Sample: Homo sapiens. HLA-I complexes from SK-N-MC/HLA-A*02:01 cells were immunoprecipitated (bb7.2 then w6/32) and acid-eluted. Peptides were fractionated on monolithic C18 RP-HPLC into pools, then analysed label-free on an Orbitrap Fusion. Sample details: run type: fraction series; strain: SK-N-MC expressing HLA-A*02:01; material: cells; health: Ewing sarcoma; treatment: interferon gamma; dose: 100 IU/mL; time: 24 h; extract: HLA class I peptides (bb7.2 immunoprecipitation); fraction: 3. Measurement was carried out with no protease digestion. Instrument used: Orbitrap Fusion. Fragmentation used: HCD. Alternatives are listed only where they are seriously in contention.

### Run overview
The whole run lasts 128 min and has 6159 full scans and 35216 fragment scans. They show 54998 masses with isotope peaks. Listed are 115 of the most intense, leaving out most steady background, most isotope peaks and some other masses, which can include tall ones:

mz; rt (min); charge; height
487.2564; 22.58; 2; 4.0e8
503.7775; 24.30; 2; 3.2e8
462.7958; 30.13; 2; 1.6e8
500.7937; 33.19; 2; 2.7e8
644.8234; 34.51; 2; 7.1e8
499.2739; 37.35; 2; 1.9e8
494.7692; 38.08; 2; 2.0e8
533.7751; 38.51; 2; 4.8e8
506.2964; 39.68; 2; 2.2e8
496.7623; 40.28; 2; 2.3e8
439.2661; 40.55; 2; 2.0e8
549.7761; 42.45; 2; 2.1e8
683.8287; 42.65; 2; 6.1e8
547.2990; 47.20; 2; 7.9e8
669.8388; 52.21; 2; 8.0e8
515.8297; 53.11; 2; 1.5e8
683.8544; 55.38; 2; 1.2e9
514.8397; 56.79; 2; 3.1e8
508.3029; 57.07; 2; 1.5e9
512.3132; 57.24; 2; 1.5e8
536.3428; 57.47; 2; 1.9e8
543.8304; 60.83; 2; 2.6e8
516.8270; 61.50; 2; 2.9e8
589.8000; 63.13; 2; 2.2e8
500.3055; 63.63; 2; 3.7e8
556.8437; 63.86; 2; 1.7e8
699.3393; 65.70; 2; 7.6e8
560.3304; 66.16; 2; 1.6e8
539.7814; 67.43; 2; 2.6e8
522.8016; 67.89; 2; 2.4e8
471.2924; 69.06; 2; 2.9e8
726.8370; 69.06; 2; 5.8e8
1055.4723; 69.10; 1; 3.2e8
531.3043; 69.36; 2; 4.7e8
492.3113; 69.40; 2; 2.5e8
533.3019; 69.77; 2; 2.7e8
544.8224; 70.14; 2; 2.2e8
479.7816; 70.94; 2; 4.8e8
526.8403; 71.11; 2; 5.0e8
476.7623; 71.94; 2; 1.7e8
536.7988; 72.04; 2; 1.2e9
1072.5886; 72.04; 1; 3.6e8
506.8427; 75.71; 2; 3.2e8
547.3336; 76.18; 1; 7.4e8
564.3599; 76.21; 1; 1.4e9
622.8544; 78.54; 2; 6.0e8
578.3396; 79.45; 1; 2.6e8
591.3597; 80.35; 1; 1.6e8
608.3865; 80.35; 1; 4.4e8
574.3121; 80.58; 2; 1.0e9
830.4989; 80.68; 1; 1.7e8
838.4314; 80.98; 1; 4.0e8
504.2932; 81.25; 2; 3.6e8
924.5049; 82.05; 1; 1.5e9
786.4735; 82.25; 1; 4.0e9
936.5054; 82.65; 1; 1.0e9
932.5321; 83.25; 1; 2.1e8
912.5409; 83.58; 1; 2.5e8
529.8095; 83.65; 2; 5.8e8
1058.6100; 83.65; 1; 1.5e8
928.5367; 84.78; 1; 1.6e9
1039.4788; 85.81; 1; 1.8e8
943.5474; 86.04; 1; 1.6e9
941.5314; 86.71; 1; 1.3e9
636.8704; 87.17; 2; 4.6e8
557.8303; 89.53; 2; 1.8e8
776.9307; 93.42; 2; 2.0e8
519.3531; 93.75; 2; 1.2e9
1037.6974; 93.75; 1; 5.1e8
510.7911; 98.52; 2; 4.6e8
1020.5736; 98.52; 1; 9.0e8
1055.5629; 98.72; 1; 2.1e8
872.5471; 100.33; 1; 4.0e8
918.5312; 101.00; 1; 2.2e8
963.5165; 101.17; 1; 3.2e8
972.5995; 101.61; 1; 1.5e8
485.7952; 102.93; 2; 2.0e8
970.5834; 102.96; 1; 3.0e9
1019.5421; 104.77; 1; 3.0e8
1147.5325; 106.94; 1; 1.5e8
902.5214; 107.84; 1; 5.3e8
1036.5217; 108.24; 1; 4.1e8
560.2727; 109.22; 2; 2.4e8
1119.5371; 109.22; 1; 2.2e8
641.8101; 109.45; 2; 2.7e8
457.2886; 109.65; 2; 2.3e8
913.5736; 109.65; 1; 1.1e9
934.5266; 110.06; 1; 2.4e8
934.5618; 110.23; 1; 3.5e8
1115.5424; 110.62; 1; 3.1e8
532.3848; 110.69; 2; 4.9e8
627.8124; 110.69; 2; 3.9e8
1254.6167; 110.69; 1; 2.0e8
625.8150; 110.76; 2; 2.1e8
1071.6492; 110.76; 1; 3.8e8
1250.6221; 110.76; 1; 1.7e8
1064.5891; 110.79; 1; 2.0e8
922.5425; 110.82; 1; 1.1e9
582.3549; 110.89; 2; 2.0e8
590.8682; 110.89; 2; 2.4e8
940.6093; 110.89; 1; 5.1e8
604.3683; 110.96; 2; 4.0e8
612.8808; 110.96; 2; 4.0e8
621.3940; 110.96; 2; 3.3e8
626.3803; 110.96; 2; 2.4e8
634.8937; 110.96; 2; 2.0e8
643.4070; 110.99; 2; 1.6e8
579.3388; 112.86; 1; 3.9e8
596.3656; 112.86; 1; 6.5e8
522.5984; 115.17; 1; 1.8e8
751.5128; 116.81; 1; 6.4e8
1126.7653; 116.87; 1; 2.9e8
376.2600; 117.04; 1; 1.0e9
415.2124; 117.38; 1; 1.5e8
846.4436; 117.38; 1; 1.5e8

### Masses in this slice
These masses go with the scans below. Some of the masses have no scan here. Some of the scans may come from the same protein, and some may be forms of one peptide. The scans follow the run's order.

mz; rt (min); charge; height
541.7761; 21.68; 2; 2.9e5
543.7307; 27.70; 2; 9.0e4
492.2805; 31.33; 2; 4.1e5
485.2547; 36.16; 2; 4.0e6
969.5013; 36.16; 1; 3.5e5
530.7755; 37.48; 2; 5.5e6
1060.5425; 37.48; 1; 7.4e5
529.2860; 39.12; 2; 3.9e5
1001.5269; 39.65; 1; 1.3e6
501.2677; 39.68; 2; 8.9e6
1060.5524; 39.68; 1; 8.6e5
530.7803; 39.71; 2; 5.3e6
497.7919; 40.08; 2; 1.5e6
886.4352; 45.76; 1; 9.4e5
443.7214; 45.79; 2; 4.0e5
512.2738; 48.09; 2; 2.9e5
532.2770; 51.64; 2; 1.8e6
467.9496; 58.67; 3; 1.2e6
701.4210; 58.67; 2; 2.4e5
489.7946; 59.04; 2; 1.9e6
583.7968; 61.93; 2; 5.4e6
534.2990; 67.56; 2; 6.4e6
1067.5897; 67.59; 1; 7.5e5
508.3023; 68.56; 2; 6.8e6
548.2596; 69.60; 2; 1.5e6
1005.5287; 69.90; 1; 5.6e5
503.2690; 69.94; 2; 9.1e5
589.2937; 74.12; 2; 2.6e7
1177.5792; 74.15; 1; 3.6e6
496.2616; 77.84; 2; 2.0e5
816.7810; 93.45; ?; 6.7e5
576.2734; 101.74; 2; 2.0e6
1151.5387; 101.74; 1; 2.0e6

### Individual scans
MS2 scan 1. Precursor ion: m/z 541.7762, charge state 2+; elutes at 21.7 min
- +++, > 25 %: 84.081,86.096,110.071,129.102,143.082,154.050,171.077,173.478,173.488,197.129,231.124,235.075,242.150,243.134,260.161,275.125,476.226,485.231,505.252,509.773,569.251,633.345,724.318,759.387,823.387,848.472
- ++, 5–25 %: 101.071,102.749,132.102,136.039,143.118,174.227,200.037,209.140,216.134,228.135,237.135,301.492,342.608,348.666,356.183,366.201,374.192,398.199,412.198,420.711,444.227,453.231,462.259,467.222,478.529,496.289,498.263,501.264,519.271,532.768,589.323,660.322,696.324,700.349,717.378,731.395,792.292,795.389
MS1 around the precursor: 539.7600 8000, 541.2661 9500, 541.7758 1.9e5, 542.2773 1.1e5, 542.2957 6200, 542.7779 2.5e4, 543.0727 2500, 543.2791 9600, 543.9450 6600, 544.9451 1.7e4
Best hit: SM[Oxidation]SKHHVQI
Confidence in the match: 0.99
Protein: N-myc-interactor (NMI, Q13287)
Interpreted peaks: 132.102 y1, 260.161 y2, 496.289 y4, 633.345 y5, 848.472 y7, 498.263 y8(2+), 235.075 b2, 724.318 b6, 823.387 b7, 412.198 b7(2+), 476.226 b8(2+), 242.150 y2-18, 243.134 y2-17, 171.077 b2-64, 569.251 b5-18, 660.322 b6-64, 759.387 b7-64, 467.222 b8-18(2+), 696.324 a6, 795.389 a7, 509.773 precursor-64(2+), 532.768 precursor-18(2+), 374.192 int. HHV, 84.081 imm(K-17), 86.096 imm(L/I), 101.071 imm(Q), 110.071 imm(H)

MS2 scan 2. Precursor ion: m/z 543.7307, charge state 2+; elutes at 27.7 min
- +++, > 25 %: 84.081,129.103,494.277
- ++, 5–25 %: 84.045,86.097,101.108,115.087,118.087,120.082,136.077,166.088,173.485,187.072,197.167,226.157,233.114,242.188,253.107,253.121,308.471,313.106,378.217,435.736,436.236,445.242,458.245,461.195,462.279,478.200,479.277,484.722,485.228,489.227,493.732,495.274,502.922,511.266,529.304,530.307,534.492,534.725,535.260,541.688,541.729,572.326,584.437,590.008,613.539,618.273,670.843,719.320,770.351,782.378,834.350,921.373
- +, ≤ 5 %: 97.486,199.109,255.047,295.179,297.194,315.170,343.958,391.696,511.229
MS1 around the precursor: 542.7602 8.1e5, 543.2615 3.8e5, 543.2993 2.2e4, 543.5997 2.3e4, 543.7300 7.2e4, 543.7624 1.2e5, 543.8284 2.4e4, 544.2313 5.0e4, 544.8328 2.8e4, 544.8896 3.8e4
Best hit: RM[Oxidation]ANETDSF
Confidence in the match: 0.99
Protein: E3 ubiquitin-protein ligase RNF139 (RNF139, Q8WU17)
Interpreted peaks: 166.088 y1, 253.121 y2, 489.227 b4, 618.273 b5, 719.320 b6, 834.350 b7, 921.373 b8, 461.195 b8(2+), 770.351 b7-64, 534.725 precursor-18(2+), 84.045 imm(E-18), 120.082 imm(F)

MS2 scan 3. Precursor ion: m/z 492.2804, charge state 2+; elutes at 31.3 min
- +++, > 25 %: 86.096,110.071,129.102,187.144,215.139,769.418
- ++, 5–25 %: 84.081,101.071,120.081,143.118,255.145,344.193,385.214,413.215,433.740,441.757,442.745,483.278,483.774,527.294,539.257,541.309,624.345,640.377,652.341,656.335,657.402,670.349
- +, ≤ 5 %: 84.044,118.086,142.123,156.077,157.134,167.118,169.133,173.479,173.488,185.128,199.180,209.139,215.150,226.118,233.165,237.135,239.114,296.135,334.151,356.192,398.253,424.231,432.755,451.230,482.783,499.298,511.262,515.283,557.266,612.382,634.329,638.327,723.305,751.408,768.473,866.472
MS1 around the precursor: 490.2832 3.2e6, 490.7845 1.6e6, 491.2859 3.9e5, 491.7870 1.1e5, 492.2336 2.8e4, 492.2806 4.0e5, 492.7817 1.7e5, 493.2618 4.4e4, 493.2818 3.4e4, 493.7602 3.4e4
Best hit: TLIDKGTHV
Confidence in the match: 0.99
Protein: TBC1 domain family member 31 (TBC1D31, Q96DN5)
Interpreted peaks: 118.086 y1, 255.145 y2, 356.192 y3, 413.215 y4, 541.309 y5, 656.335 y6, 769.418 y7, 385.214 y7(2+), 441.757 y8(2+), 215.139 b2, 866.472 b8, 433.740 b8(2+), 237.135 y2-18, 638.327 y6-18, 751.408 y7-18, 432.755 y8-18(2+), 187.144 a2, 483.278 precursor-18(2+), 239.114 int. TH, 296.135 int. GTH, 424.231 int. KGTH, 84.081 imm(K-17), 86.096 imm(L/I), 110.071 imm(H)

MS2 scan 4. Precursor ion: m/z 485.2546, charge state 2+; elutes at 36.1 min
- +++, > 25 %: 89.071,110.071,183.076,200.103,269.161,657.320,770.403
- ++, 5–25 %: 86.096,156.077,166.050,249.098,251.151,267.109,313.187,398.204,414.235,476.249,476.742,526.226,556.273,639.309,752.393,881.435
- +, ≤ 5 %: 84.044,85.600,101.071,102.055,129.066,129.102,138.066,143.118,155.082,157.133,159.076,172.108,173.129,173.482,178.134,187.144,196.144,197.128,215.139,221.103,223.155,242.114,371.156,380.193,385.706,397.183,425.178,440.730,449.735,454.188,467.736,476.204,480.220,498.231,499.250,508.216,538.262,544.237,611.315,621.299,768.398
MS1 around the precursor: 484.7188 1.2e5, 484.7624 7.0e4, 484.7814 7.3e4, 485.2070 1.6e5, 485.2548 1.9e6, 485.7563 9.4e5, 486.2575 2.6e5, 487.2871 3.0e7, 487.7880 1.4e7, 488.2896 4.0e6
Best hit: AQITGTEHL
Confidence in the match: 0.99
Protein: PDZ and LIM domain protein 5 (PDLIM5, Q96HC4)
Interpreted peaks: 269.161 y2, 398.204 y3, 499.250 y4, 556.273 y5, 657.320 y6, 770.403 y7, 385.706 y7(2+), 449.735 y8(2+), 200.103 b2, 313.187 b3, 414.235 b4, 251.151 y2-18, 380.193 y3-18, 538.262 y5-18, 639.309 y6-18, 752.393 y7-18, 881.435 y8-17, 440.730 y8-18(2+), 183.076 b2-17, 172.108 a2, 476.249 precursor-18(2+), 476.742 precursor-17(2+), 159.076 int. TG, 187.144 int. IT-28, 197.128 int. IT-18, 215.139 int. IT, 249.098 int. EH-18, 267.109 int. EH, 425.178 int. GTEH, 84.044 imm(E-18), 86.096 imm(L/I), 101.071 imm(Q), 102.055 imm(E), 110.071 imm(H)

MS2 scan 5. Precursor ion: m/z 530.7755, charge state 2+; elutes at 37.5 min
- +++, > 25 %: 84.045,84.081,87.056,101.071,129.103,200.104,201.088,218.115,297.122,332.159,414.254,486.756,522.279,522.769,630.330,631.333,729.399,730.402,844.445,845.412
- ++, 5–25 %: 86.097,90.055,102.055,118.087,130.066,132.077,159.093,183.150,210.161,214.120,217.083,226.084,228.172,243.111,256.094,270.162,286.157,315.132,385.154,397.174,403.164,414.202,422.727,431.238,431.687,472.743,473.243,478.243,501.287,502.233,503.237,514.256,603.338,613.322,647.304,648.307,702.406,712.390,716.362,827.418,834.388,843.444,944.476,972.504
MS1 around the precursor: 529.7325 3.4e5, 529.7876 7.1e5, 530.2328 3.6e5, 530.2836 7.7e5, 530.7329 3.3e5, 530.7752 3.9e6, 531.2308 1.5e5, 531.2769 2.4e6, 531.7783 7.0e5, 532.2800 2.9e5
Best hit: KVWSEVNQA
Confidence in the match: 0.99
Protein: Glucose-induced degradation protein 8 homolog (GID8, Q9NWU2)
Interpreted peaks: 90.055 y1, 218.115 y2, 332.159 y3, 647.304 y6, 228.172 b2, 414.254 b3, 501.287 b4, 630.330 b5, 729.399 b6, 843.444 b7, 200.104 y2-18, 201.088 y2-17, 315.132 y3-17, 414.202 y4-17, 210.161 b2-18, 385.154 int. WSE-18, 403.164 int. WSE, 502.233 int. VWSE, 84.045 imm(E-18), 84.081 imm(K-17), 87.056 imm(N), 101.071 imm(Q), 102.055 imm(E), 159.093 imm(W)

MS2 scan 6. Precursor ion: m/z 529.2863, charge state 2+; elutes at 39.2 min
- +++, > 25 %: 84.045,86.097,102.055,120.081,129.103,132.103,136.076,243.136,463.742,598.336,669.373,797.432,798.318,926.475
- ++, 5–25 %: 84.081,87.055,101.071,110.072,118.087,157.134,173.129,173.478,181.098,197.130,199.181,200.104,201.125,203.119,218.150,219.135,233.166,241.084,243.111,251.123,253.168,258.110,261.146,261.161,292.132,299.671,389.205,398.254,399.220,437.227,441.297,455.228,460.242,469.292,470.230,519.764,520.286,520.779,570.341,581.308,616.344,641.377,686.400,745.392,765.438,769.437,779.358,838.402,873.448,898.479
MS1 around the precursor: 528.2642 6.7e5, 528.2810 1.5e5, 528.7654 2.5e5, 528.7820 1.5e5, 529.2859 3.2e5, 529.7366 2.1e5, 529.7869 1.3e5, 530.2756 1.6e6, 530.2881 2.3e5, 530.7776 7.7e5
Best hit: RLQAEAQEL
Confidence in the match: 0.99
Protein: Large ribosomal subunit protein mL64 (GADD45GIP1, Q8TAE8)
Interpreted peaks: 132.103 y1, 261.146 y2, 389.205 y3, 460.242 y4, 398.254 b3, 469.292 b4, 598.336 b5, 299.671 b5(2+), 669.373 b6, 797.432 b7, 399.220 b7(2+), 926.475 b8, 463.742 b8(2+), 243.136 y2-18, 253.168 b2-17, 581.308 b5-17, 455.228 b8-17(2+), 441.297 a4, 570.341 a5, 641.377 a6, 769.437 a7, 898.479 a8, 520.286 precursor-18(2+), 520.779 precursor-17(2+), 200.104 int. QA, 258.110 int. QE, 84.045 imm(E-18), 86.097 imm(L/I), 101.071 imm(Q), 102.055 imm(E)

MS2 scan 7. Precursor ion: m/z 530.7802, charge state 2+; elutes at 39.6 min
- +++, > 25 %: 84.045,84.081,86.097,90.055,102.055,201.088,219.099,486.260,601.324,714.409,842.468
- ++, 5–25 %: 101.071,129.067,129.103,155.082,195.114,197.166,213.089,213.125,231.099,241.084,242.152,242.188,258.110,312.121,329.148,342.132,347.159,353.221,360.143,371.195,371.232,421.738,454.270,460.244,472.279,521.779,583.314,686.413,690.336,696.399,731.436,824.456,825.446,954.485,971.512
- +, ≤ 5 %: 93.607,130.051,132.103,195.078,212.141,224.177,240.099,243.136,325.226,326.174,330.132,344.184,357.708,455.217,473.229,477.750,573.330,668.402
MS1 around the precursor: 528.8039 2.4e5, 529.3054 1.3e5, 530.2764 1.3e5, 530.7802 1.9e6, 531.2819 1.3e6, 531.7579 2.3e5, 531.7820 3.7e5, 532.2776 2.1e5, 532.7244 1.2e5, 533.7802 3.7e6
Best hit: KLETELQEA
Confidence in the match: 0.99
Protein: N-myc-interactor (NMI, Q13287)
Interpreted peaks: 90.055 y1, 219.099 y2, 347.159 y3, 460.244 y4, 690.336 y6, 242.188 b2, 371.232 b3, 472.279 b4, 601.324 b5, 714.409 b6, 357.708 b6(2+), 842.468 b7, 421.738 b7(2+), 971.512 b8, 486.260 b8(2+), 201.088 y2-18, 329.148 y3-18, 330.132 y3-17, 224.177 b2-18, 353.221 b3-18, 454.270 b4-18, 583.314 b5-18, 696.399 b6-18, 824.456 b7-18, 825.446 b7-17, 954.485 b8-17, 477.750 b8-17(2+), 573.330 a5, 686.413 a6, 521.779 precursor-18(2+), 213.089 int. ET-18, 231.099 int. ET, 240.099 int. QE-18, 242.152 int. LQ, 243.136 int. LE, 258.110 int. QE, 326.174 int. LET-18, 342.132 int. ETE-18, 344.184 int. LET, 360.143 int. ETE, 371.195 int. ELQ, 473.229 int. LETE, 84.045 imm(E-18), 84.081 imm(K-17), 86.097 imm(L/I), 101.071 imm(Q), 102.055 imm(E)

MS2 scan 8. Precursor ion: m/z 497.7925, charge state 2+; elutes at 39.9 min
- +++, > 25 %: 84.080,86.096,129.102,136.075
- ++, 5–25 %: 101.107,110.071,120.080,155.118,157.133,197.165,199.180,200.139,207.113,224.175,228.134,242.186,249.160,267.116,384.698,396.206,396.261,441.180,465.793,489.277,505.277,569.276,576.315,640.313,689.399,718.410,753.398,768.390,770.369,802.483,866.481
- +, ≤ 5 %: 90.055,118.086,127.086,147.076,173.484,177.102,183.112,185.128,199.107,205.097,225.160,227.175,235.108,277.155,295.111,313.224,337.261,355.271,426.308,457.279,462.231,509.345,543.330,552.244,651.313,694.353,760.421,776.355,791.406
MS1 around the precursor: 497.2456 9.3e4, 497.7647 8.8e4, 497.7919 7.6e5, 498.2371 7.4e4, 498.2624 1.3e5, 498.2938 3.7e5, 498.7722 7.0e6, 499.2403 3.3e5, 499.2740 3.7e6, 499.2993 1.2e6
Best hit: KLLAKM[Oxidation]FGA
Confidence in the match: 0.99
Protein: Sister chromatid cohesion protein PDS5 homolog B (PDS5B, Q9NTI5)
Interpreted peaks: 90.055 y1, 147.076 y2, 441.180 y4, 569.276 y5, 640.313 y6, 753.398 y7, 866.481 y8, 242.186 b2, 355.271 b3, 426.308 b4, 505.277 y5-64, 552.244 y5-17, 576.315 y6-64, 689.399 y7-64, 802.483 y8-64, 224.175 b2-18, 225.160 b2-17, 337.261 b3-18, 101.107 a1, 465.793 precursor-64(2+), 489.277 precursor-17(2+), 313.224 int. LAK, 84.080 imm(K-17), 86.096 imm(L/I), 120.080 imm(F)

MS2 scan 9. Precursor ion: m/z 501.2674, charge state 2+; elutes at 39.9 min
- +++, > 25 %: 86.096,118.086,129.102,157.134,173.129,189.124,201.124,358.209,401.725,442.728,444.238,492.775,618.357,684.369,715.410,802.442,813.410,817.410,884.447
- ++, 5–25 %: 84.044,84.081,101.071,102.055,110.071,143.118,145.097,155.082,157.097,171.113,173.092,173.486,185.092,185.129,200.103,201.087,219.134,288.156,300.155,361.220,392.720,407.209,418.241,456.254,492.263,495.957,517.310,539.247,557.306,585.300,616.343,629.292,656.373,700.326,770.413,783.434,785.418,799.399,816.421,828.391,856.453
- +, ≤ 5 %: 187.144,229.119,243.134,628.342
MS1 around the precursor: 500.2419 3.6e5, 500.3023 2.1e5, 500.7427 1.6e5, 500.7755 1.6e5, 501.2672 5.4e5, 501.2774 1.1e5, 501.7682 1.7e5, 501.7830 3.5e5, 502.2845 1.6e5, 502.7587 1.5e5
Best hit: AIDREVEAV
Confidence in the match: 0.99
Protein: Nardilysin (NRDC, O43847)
Interpreted peaks: 118.086 y1, 189.124 y2, 817.410 y7, 185.129 b2, 300.155 b3, 456.254 b4, 585.300 b5, 684.369 b6, 813.410 b7, 407.209 b7(2+), 884.447 b8, 442.728 b8(2+), 171.113 y2-18, 799.399 y7-18, 157.134 a2, 557.306 a5, 656.373 a6, 785.418 a7, 856.453 a8, 492.263 precursor-18(2+), 173.092 int. EA-28, 201.087 int. EA, 229.119 int. ID, 84.044 imm(E-18), 86.096 imm(L/I), 102.055 imm(E)
Probable second peptide in the scan: SLSPTGVSRV [z=2] - 201.124 b2, 288.156 b3, 361.220 y3, 517.310 y5, 618.357 y6, 715.410 y7, 802.442 y8

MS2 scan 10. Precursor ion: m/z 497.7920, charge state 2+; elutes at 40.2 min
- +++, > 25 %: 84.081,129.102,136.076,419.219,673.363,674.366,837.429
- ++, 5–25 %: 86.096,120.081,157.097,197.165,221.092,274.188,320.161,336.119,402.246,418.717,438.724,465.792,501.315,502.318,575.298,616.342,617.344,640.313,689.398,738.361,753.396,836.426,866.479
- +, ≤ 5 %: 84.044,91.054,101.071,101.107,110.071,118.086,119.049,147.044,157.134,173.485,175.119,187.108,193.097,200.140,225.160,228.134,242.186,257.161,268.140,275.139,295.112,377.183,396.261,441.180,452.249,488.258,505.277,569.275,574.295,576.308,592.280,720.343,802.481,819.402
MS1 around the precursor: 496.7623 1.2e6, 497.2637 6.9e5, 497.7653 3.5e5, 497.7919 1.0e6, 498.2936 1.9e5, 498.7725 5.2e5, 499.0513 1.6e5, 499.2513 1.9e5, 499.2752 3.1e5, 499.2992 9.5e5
The same precursor as scan 8 and at about the same time. The peaks in common include that scan's b2, y4, y5, y6, y7 and y8.
Best hit: KLLAKM[Oxidation]FGA
Confidence in the match: 0.90
Protein: Sister chromatid cohesion protein PDS5 homolog B (PDS5B, Q9NTI5)
Interpreted peaks: 441.180 y4, 569.275 y5, 640.313 y6, 753.396 y7, 866.479 y8, 242.186 b2, 505.277 y5-64, 689.398 y7-64, 802.481 y8-64, 225.160 b2-17, 101.107 a1, 465.792 precursor-64(2+), 84.081 imm(K-17), 86.096 imm(L/I), 120.081 imm(F)
Probable second peptide in the scan: GVYGDVQRV [z=2] - 118.086 y1, 157.097 b2, 274.188 y2, 320.161 b3, 377.183 b4, 402.246 y3, 501.315 y4, 616.342 y5, 673.363 y6, 836.426 y7

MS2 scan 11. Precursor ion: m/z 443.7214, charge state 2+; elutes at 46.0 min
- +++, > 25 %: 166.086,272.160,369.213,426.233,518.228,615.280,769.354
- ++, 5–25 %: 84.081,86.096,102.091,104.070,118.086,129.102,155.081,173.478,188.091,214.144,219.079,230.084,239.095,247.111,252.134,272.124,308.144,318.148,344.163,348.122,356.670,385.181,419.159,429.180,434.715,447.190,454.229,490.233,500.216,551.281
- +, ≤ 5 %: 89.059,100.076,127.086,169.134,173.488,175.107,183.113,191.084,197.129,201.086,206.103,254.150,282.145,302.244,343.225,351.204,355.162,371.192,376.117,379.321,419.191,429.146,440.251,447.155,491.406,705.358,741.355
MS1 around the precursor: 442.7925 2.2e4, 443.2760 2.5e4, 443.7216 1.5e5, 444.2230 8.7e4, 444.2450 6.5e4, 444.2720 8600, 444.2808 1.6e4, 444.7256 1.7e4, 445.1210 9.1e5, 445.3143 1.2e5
Best hit: VM[Oxidation]AEAPPGV
Confidence in the match: 0.99
Protein: IST1 homolog (IST1, P53990)
Interpreted peaks: 118.086 y1, 175.107 y2, 272.160 y3, 369.213 y4, 440.251 y5, 247.111 b2, 318.148 b3, 447.190 b4, 518.228 b5, 615.280 b6, 769.354 b8, 100.076 y1-18, 254.150 y3-18, 351.204 y4-18, 551.281 y6-18, 183.113 b2-64, 429.180 b4-18, 454.229 b5-64, 500.216 b5-18, 705.358 b8-64, 490.233 a5, 741.355 a8, 434.715 precursor-18(2+), 127.086 int. PG-28, 155.081 int. PG, 191.084 int. M[Oxidation]A-28, 201.086 int. AE, 219.079 int. M[Oxidation]A, 252.134 int. PPG, 272.124 int. AEA, 348.122 int. M[Oxidation]AE, 419.159 int. M[Oxidation]AEA

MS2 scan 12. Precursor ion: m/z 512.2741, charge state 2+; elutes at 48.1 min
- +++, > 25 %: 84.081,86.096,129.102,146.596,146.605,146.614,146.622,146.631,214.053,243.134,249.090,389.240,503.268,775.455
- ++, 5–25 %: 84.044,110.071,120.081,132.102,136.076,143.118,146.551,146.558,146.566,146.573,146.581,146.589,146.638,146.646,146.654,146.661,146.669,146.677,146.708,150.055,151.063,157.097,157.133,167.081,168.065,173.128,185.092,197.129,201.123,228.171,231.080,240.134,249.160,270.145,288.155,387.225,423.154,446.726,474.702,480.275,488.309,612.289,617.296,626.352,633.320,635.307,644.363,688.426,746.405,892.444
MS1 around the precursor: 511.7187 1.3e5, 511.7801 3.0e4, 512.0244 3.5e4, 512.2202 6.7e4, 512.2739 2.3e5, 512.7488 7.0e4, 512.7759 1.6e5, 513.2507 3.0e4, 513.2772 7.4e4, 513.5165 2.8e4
Best hit: TM[Oxidation]SSLVKEL
Confidence in the match: 0.99
Protein: Dystrobrevin alpha (DTNA, Q9Y4J8) (or a close relative)
Interpreted peaks: 132.102 y1, 389.240 y3, 488.309 y4, 688.426 y6, 775.455 y7, 249.090 b2, 423.154 b4, 635.307 b6, 892.444 b8, 446.726 b8(2+), 243.134 y2-18, 185.092 b2-64, 231.080 b2-18, 617.296 b6-18, 480.275 precursor-64(2+), 503.268 precursor-18(2+), 270.145 int. SSL-18, 288.155 int. SSL, 387.225 int. SSLV, 84.044 imm(E-18), 84.081 imm(K-17), 86.096 imm(L/I)

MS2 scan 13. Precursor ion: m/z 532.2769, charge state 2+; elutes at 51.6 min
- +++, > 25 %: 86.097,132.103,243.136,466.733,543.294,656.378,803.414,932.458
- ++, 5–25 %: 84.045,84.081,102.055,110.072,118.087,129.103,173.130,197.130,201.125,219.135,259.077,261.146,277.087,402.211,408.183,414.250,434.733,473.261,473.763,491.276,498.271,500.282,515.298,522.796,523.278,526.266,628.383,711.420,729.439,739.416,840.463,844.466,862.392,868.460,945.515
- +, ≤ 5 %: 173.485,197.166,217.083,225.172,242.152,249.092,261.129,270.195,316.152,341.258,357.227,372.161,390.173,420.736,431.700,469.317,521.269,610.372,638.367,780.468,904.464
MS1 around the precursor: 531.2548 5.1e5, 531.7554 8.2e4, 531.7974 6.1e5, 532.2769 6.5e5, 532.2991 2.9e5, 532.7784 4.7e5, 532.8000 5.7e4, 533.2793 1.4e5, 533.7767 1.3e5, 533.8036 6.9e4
Best hit: RISGEIM[Oxidation]EL
Confidence in the match: 0.99
Protein: Intermembrane lipid transfer protein VPS13C (VPS13C, Q709C8)
Interpreted peaks: 132.103 y1, 261.146 y2, 408.183 y3, 521.269 y4, 270.195 b2, 357.227 b3, 414.250 b4, 543.294 b5, 656.378 b6, 803.414 b7, 402.211 b7(2+), 932.458 b8, 466.733 b8(2+), 243.136 y2-18, 390.173 y3-18, 526.266 b5-17, 638.367 b6-18, 739.416 b7-64, 868.460 b8-64, 515.298 a5, 628.383 a6, 904.464 a8, 500.282 precursor-64(2+), 523.278 precursor-18(2+), 173.130 int. IS-28, 201.125 int. IS, 249.092 int. M[Oxidation]E-28, 259.077 int. M[Oxidation]E-18, 261.129 int. IM[Oxidation], 277.087 int. M[Oxidation]E, 84.045 imm(E-18), 86.097 imm(L/I), 102.055 imm(E)
Probable second peptide in the scan: KVLQM[Oxidation]LDTV [z=2] - 118.087 y1, 219.135 y2, 341.258 b3, 469.317 b4, 729.439 b6, 844.466 b7, 945.515 b8

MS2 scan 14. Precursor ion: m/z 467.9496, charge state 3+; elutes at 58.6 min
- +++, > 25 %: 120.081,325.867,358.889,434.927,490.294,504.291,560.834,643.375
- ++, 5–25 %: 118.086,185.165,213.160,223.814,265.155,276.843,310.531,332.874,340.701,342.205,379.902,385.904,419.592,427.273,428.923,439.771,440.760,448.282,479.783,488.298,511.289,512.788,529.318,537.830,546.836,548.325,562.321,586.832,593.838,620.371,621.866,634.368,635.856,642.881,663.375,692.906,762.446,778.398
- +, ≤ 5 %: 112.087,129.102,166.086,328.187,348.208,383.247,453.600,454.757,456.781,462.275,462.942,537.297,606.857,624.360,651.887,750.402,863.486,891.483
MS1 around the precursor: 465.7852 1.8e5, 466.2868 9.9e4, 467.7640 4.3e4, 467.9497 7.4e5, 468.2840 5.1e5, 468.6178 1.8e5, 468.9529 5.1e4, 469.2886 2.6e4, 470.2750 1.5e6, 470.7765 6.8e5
Best hit: VIDRRVRELFV
Confidence in the match: 0.99
Protein: GMP synthase [glutamine-hydrolyzing] (GMPS, P49915)
Interpreted peaks: 118.086 y1, 265.155 y2, 762.446 y6, 537.830 y8(2+), 358.889 y8(3+), 651.887 y10(2+), 434.927 y10(3+), 213.160 b2, 328.187 b3, 448.282 b7(2+), 642.881 b10(2+), 529.318 y8-17(2+), 586.832 y9-17(2+), 643.375 y10-17(2+), 439.771 b7-17(2+), 504.291 b8-17(2+), 560.834 b9-17(2+), 634.368 b10-17(2+), 185.165 a2, 462.275 precursor-17(3+), 112.087 imm(R-17), 120.081 imm(F)

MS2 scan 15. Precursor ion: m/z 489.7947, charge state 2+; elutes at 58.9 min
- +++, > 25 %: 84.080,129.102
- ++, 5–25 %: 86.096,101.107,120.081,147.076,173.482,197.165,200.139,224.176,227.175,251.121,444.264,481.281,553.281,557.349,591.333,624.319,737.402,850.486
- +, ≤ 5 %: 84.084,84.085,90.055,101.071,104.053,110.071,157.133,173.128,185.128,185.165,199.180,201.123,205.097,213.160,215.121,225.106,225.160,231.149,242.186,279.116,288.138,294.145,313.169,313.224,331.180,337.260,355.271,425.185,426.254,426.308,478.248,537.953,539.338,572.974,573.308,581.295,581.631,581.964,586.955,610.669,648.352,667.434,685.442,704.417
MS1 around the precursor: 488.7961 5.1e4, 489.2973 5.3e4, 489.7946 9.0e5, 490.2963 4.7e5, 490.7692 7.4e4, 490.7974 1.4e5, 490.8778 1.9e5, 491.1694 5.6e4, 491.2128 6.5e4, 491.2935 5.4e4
Compared with scan 10, this peptide measures about 15.99 Da lighter. Shared peaks include scan 10's b2. Shifted by that mass: that scan's y4 to 425.185, y5 to 553.281, y6 to 624.319, y7 to 737.402, y8 to 850.486.
Best hit: KLLAKMFGA
Confidence in the match: 0.99
Protein: Sister chromatid cohesion protein PDS5 homolog B (PDS5B, Q9NTI5)
Interpreted peaks: 90.055 y1, 147.076 y2, 294.145 y3, 425.185 y4, 553.281 y5, 624.319 y6, 737.402 y7, 850.486 y8, 242.186 b2, 355.271 b3, 426.308 b4, 685.442 b6, 224.176 b2-18, 225.160 b2-17, 337.260 b3-18, 667.434 b6-18, 101.107 a1, 481.281 precursor-17(2+), 313.224 int. LAK, 331.180 int. AKM, 444.264 int. LAKM, 478.248 int. AKMF, 84.080 imm(K-17), 86.096 imm(L/I), 104.053 imm(M), 120.081 imm(F)

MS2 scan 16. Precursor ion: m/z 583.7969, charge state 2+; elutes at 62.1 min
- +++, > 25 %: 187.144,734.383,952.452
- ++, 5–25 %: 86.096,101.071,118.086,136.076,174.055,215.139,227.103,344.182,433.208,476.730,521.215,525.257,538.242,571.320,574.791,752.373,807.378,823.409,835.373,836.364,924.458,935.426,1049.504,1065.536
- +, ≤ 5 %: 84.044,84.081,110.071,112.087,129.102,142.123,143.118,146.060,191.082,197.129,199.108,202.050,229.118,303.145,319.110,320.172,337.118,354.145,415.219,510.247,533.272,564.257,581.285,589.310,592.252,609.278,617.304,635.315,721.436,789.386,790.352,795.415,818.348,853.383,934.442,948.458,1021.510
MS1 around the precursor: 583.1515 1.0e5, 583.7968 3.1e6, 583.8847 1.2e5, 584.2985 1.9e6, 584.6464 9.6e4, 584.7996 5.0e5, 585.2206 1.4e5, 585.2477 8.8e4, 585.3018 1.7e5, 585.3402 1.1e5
Best hit: TLAEVHWDPV
Confidence in the match: 0.40
Next best: TLEAVHWDPV, probability 0.40; none of these, probability 0.20
Protein: Neuronal cell adhesion molecule (NRCAM, Q92823), if the peptide is right
Interpreted peaks (best match): 118.086 y1, 752.373 y6, 1065.536 y9, 533.272 y9(2+), 215.139 b2, 415.219 b4, 952.452 b8, 476.730 b8(2+), 1049.504 b9, 525.257 b9(2+), 197.129 b2-18, 934.442 b8-18, 187.144 a2, 924.458 a8, 1021.510 a9, 574.791 precursor-18(2+), 229.118 int. EV, 538.242 int. VHWD, 84.044 imm(E-18), 86.096 imm(L/I), 110.071 imm(H)

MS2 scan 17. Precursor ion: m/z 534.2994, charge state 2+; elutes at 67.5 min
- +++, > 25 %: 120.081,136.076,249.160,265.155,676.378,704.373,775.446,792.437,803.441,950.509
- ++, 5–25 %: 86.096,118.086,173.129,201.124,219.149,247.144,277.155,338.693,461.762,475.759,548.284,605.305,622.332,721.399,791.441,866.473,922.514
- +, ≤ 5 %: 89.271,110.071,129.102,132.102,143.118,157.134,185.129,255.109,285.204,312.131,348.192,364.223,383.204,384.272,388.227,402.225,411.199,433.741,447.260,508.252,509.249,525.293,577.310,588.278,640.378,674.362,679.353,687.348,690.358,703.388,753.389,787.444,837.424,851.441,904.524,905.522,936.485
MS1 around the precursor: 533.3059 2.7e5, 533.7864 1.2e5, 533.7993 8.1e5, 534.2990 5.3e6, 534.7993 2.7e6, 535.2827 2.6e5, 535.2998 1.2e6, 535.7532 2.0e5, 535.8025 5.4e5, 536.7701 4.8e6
Best hit: YIDRGVVFV
Confidence in the match: 0.99
Protein: Tuftelin-interacting protein 11 (TFIP11, Q9UBB9)
Interpreted peaks: 118.086 y1, 265.155 y2, 364.223 y3, 791.441 y7, 904.524 y8, 277.155 b2, 548.284 b4, 605.305 b5, 704.373 b6, 803.441 b7, 402.225 b7(2+), 950.509 b8, 475.759 b8(2+), 247.144 y2-18, 588.278 b5-17, 687.348 b6-17, 249.160 a2, 577.310 a5, 676.378 a6, 775.446 a7, 922.514 a8, 525.293 precursor-18(2+), 86.096 imm(L/I), 120.081 imm(F), 136.076 imm(Y), 905.522 y8 M+1

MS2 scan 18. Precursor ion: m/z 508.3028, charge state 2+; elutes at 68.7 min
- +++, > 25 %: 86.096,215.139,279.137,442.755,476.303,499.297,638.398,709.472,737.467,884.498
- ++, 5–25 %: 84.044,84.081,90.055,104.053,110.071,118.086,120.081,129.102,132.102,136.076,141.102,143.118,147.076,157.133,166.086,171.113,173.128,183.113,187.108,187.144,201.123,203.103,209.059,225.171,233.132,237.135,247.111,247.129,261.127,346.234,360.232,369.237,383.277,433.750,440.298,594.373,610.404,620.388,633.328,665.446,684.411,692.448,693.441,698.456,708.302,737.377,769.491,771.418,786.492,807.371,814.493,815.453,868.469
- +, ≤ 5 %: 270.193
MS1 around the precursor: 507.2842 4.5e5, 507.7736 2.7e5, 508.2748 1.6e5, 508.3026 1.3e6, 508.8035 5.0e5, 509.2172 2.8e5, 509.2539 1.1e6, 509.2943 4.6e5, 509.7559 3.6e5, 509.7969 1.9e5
Best hit: RLLGPTVM[Oxidation]L
Confidence in the match: 0.99
Protein: Protein KRI1 homolog (KRI1, Q8N9T8)
Interpreted peaks: 132.102 y1, 279.137 y2, 633.328 y6, 270.193 b2, 383.277 b3, 440.298 b4, 638.398 b6, 737.467 b7, 369.237 b7(2+), 884.498 b8, 442.755 b8(2+), 215.139 y2-64, 261.127 y2-18, 620.388 b6-18, 360.232 b7-18(2+), 433.750 b8-18(2+), 610.404 a6, 709.472 a7, 476.303 precursor-64(2+), 499.297 precursor-18(2+), 143.118 int. LG-28, 171.113 int. LG, 173.128 int. TV-28, 183.113 int. TV-18, 201.123 int. TV, 247.111 int. VM[Oxidation], 86.096 imm(L/I), 104.053 imm(M)

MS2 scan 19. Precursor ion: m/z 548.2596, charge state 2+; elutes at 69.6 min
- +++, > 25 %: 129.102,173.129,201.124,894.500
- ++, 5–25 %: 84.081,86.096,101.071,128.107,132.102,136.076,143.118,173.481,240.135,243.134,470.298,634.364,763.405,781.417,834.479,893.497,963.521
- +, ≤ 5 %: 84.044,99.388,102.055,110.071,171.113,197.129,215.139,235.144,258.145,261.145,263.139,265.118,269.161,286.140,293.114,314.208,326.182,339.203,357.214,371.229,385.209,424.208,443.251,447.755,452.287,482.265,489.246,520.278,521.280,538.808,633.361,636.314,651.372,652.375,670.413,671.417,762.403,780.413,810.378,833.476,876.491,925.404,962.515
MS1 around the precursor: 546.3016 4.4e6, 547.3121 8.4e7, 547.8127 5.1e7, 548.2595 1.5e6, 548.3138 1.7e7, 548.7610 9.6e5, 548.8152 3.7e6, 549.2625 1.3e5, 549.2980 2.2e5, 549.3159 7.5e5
Best hit: GLDSSFYGHL
Confidence in the match: 0.90
Protein: General transcription factor 3C polypeptide 1 (GTF3C1, Q12789)
Interpreted peaks: 132.102 y1, 269.161 y2, 326.182 y3, 489.246 y4, 636.314 y5, 810.378 y7, 925.404 y8, 171.113 b2, 286.140 b3, 143.118 a2, 258.145 a3, 86.096 imm(L/I), 110.071 imm(H), 136.076 imm(Y)
Probable second peptide in the scan: TVLEKVYEL [z=2] - 201.124 b2, 261.145 y2, 314.208 b3, 424.208 y3, 443.251 b4, 651.372 y5, 670.413 b6, 780.413 y6, 833.476 b7, 893.497 y7, 962.515 b8

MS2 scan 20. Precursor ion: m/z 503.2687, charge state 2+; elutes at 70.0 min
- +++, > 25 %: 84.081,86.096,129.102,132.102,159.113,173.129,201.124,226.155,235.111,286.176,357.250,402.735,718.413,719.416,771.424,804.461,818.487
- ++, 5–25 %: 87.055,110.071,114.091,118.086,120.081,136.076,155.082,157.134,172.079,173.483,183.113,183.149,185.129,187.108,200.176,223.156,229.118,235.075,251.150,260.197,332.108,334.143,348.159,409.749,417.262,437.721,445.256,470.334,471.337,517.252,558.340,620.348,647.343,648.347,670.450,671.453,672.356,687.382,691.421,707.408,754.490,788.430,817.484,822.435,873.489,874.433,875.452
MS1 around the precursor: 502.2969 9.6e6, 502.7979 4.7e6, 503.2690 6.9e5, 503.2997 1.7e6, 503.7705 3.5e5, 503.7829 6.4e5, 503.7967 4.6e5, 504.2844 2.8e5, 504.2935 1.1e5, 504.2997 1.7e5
Best hit: KVTDDLVCL
Confidence in the match: 0.85
Next best: none of these, probability 0.15
Protein: Signal recognition particle 9 kDa protein (SRP9, P49458)
Interpreted peaks: 132.102 y1, 235.111 y2, 672.356 b6, 771.424 b7, 874.433 b8, 437.721 b8(2+), 114.091 y1-18, 200.176 a2, 84.081 imm(K-17), 86.096 imm(L/I)
Probable second peptide in the scan: SVM[Oxidation]SILPKI [z=2] - 187.108 b2, 260.197 y2, 334.143 b3, 357.250 y3, 470.334 y4, 647.343 b6, 670.450 y6, 817.484 y7

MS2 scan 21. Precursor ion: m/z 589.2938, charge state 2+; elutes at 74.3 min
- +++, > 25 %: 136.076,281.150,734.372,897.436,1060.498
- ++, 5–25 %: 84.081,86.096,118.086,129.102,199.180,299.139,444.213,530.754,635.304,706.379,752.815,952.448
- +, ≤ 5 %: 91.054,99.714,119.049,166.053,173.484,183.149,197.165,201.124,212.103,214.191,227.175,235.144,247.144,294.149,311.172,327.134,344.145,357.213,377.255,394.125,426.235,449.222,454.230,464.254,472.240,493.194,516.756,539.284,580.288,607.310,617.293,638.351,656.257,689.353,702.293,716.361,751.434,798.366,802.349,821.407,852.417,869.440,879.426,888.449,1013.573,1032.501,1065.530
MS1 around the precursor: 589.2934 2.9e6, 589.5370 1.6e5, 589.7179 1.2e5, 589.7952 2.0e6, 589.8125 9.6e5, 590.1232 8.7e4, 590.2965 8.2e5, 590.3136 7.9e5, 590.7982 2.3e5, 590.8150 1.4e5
Best hit: KLDDYVYYV
Confidence in the match: 0.99
Protein: E3 ubiquitin-protein ligase RNF139 (RNF139, Q8WU17)
Interpreted peaks: 118.086 y1, 281.150 y2, 444.213 y3, 357.213 b3, 472.240 b4, 635.304 b5, 734.372 b6, 897.436 b7, 449.222 b7(2+), 1060.498 b8, 530.754 b8(2+), 454.230 b4-18, 617.293 b5-18, 716.361 b6-18, 879.426 b7-18, 214.191 a2, 607.310 a5, 706.379 a6, 869.440 a7, 1032.501 a8, 580.288 precursor-18(2+), 299.139 int. YY-28, 327.134 int. YY, 344.145 int. LDD, 394.125 int. DDY, 493.194 int. DDYV, 84.081 imm(K-17), 86.096 imm(L/I), 136.076 imm(Y)

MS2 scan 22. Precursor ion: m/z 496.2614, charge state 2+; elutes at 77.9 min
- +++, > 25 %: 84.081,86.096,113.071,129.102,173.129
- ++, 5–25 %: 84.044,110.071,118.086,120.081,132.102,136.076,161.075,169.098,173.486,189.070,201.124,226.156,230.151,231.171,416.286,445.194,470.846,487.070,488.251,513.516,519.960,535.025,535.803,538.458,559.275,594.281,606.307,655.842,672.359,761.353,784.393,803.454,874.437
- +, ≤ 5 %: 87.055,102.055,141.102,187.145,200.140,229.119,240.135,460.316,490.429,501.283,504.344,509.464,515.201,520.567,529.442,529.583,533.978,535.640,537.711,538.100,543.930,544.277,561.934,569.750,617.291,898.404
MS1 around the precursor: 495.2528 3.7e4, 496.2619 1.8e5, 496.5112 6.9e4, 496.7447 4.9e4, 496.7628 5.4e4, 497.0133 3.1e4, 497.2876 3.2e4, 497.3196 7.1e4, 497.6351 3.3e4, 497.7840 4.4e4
Best hit: GMDDLTKLV
Confidence in the match: 0.99
Protein: Sister chromatid cohesion protein PDS5 homolog B (PDS5B, Q9NTI5)
Interpreted peaks: 118.086 y1, 231.171 y2, 460.316 y4, 803.454 y7, 189.070 b2, 761.353 b7, 874.437 b8, 161.075 a2, 445.194 int. DDLT, 84.081 imm(K-17), 86.096 imm(L/I)

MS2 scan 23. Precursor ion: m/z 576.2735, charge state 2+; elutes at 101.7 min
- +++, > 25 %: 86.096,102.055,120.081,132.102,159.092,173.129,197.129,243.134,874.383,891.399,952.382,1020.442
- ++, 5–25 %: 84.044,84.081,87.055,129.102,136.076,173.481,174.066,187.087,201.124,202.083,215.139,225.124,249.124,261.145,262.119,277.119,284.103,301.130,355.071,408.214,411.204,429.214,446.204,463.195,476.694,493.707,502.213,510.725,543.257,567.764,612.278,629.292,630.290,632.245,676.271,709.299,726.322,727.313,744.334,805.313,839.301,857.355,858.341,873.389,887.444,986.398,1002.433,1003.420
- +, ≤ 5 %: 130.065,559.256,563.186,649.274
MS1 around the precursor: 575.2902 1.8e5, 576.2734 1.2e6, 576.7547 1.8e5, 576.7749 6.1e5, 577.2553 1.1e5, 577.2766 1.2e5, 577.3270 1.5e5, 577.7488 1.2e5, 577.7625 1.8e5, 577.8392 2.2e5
Best hit: ELWNSNFEL
Confidence in the match: 0.99
Protein: Nardilysin (NRDC, O43847)
Interpreted peaks: 132.102 y1, 261.145 y2, 408.214 y3, 243.134 b2, 429.214 b3, 543.257 b4, 630.290 b5, 744.334 b6, 891.399 b7, 1020.442 b8, 225.124 b2-18, 411.204 b3-18, 612.278 b5-18, 726.322 b6-18, 873.389 b7-18, 1002.433 b8-18, 1003.420 b8-17, 102.055 a1, 215.139 a2, 567.764 precursor-17(2+), 202.083 int. NS, 249.124 int. FE-28, 262.119 int. NF, 277.119 int. FE, 301.130 int. WN, 463.195 int. NSNF, 84.044 imm(E-18), 86.096 imm(L/I), 87.055 imm(N), 120.081 imm(F), 159.092 imm(W)

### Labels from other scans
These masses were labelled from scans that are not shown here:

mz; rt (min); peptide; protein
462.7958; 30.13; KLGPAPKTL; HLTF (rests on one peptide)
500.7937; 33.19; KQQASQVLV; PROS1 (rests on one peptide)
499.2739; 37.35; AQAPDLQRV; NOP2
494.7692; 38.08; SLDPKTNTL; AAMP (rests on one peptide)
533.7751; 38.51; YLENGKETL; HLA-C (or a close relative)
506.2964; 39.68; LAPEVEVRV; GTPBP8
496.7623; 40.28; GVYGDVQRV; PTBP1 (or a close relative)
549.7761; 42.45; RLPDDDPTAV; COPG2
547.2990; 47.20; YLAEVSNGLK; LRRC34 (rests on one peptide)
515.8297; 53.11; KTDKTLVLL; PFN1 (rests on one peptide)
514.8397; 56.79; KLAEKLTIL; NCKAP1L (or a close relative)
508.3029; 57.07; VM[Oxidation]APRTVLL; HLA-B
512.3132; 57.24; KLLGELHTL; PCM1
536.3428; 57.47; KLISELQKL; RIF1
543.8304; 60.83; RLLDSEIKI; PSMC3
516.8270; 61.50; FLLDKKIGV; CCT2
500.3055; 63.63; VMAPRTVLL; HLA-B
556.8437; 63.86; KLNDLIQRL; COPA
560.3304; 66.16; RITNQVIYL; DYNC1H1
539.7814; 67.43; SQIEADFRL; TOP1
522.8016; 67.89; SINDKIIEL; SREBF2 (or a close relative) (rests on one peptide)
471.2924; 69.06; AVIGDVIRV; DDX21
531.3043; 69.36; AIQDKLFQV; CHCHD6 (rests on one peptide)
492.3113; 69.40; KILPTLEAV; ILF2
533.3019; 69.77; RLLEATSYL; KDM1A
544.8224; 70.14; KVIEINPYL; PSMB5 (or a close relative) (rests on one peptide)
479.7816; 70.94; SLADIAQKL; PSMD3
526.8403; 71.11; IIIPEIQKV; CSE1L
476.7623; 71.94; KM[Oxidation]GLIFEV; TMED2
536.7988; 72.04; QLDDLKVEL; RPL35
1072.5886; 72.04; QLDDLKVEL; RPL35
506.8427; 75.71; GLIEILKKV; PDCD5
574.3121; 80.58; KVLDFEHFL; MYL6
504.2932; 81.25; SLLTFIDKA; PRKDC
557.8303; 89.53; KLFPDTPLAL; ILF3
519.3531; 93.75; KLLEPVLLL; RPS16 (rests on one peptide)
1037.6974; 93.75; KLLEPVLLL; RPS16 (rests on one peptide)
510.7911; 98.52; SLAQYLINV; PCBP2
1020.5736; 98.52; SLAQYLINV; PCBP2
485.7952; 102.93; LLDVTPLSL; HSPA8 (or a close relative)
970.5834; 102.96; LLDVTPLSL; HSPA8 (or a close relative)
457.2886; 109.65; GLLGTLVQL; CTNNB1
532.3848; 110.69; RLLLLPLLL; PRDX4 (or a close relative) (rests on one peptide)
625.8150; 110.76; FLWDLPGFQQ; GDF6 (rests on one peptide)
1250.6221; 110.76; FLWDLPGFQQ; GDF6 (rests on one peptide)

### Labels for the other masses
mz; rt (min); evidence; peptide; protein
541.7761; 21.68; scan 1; SM[Oxidation]SKHHVQI; NMI
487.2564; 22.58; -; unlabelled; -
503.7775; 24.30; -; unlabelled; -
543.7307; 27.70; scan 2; RM[Oxidation]ANETDSF; RNF139
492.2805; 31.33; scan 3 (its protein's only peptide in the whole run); TLIDKGTHV; TBC1D31 (rests on one peptide)
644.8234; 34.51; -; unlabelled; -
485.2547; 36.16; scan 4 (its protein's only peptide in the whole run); AQITGTEHL; PDLIM5 (rests on one peptide)
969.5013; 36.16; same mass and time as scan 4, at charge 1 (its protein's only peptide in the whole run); AQITGTEHL; PDLIM5 (rests on one peptide)
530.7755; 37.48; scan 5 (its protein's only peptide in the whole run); KVWSEVNQA; GID8 (rests on one peptide)
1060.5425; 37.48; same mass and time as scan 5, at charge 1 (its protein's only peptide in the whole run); KVWSEVNQA; GID8 (rests on one peptide)
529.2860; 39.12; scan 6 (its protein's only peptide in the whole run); RLQAEAQEL; GADD45GIP1 (rests on one peptide)
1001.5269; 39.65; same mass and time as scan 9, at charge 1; AIDREVEAV; NRDC
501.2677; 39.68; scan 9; AIDREVEAV; NRDC
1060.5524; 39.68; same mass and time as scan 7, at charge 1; KLETELQEA; NMI
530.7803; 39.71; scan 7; KLETELQEA; NMI
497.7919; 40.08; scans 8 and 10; KLLAKM[Oxidation]FGA; PDS5B
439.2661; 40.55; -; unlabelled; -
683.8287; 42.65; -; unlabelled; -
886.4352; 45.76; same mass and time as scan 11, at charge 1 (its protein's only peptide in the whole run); VM[Oxidation]AEAPPGV; IST1 (rests on one peptide)
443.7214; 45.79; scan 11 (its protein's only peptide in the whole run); VM[Oxidation]AEAPPGV; IST1 (rests on one peptide)
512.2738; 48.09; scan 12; TM[Oxidation]SSLVKEL; DTNA (or a close relative)
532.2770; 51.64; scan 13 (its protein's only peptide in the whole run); RISGEIM[Oxidation]EL; VPS13C (rests on one peptide)
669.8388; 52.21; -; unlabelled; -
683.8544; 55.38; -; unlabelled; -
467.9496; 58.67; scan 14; VIDRRVRELFV; GMPS
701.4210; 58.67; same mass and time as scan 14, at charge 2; VIDRRVRELFV; GMPS
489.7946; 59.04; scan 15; KLLAKMFGA; PDS5B
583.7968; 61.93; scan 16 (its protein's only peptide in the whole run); TLAEVHWDPV (only a guess); NRCAM, if the peptide is right (rests on one peptide)
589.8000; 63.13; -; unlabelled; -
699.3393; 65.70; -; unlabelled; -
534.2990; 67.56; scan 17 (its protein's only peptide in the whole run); YIDRGVVFV; TFIP11 (rests on one peptide)
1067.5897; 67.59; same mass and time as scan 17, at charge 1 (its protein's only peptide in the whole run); YIDRGVVFV; TFIP11 (rests on one peptide)
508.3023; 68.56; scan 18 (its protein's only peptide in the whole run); RLLGPTVM[Oxidation]L; KRI1 (rests on one peptide)
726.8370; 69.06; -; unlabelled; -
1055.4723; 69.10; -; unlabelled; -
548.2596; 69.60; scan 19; GLDSSFYGHL; GTF3C1
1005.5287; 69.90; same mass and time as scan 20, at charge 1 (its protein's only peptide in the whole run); KVTDDLVCL; SRP9 (rests on one peptide)
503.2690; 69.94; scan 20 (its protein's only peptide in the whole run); KVTDDLVCL; SRP9 (rests on one peptide)
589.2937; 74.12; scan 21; KLDDYVYYV; RNF139
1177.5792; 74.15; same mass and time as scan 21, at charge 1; KLDDYVYYV; RNF139
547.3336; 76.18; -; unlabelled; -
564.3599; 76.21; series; probably an ethoxylated polymer, one of a series 44.026 Da apart in neutral mass; -
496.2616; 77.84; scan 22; GMDDLTKLV; PDS5B
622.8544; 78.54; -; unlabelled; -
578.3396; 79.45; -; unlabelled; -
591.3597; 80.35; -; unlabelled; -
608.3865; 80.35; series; probably an ethoxylated polymer, one of a series 44.026 Da apart in neutral mass; -
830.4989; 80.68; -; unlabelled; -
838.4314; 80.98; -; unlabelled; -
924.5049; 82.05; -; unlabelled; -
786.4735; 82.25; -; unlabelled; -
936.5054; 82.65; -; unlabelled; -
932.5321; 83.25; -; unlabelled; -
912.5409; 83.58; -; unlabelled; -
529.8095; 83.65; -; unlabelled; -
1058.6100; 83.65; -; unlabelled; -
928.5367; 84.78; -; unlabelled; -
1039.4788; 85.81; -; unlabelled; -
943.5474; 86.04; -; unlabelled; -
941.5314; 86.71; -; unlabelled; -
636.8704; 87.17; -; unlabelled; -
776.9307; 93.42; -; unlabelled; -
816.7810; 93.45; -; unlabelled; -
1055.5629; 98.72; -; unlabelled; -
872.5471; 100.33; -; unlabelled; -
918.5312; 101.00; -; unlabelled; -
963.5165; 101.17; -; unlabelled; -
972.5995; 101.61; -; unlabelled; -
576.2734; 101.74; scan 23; ELWNSNFEL; NRDC
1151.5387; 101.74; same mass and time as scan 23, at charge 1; ELWNSNFEL; NRDC
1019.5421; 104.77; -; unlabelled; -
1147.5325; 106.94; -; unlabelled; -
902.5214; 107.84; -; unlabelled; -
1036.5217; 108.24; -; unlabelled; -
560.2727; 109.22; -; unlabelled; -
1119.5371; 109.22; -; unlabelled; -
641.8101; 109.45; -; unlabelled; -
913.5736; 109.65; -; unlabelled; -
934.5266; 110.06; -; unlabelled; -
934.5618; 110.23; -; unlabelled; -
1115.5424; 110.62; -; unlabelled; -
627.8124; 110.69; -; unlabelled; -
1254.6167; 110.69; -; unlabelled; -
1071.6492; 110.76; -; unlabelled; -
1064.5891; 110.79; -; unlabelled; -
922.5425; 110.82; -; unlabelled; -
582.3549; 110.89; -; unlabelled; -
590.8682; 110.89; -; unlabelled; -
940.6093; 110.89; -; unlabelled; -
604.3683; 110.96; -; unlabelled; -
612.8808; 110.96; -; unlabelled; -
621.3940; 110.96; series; probably an ethoxylated polymer, one of a series 44.026 Da apart in neutral mass; -
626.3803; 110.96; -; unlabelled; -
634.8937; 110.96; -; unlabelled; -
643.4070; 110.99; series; probably an ethoxylated polymer, one of a series 44.026 Da apart in neutral mass; -
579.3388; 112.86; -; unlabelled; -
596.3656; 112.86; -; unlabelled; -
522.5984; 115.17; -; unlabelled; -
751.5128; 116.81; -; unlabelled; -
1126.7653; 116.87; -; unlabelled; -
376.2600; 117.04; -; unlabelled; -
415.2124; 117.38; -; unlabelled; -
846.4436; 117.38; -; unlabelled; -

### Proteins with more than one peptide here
- Scans 1 and 7: 2 peptides of N-myc-interactor (NMI, Q13287). These scans cover residues 46-54 and 120-128 of its 307 residues.
- Scans 2 and 21: 2 peptides of E3 ubiquitin-protein ligase RNF139 (RNF139, Q8WU17). These scans cover residues 258-266 and 456-464 of its 664 residues.
- Scans 8, 10, 15 and 22: 2 peptides of Sister chromatid cohesion protein PDS5 homolog B (PDS5B, Q9NTI5). These scans cover residues 294-302 and 1230-1238 of its 1447 residues.
- Scans 9 and 23: 2 peptides of Nardilysin (NRDC, O43847). These scans cover residues 303-311 and 642-650 of its 1151 residues.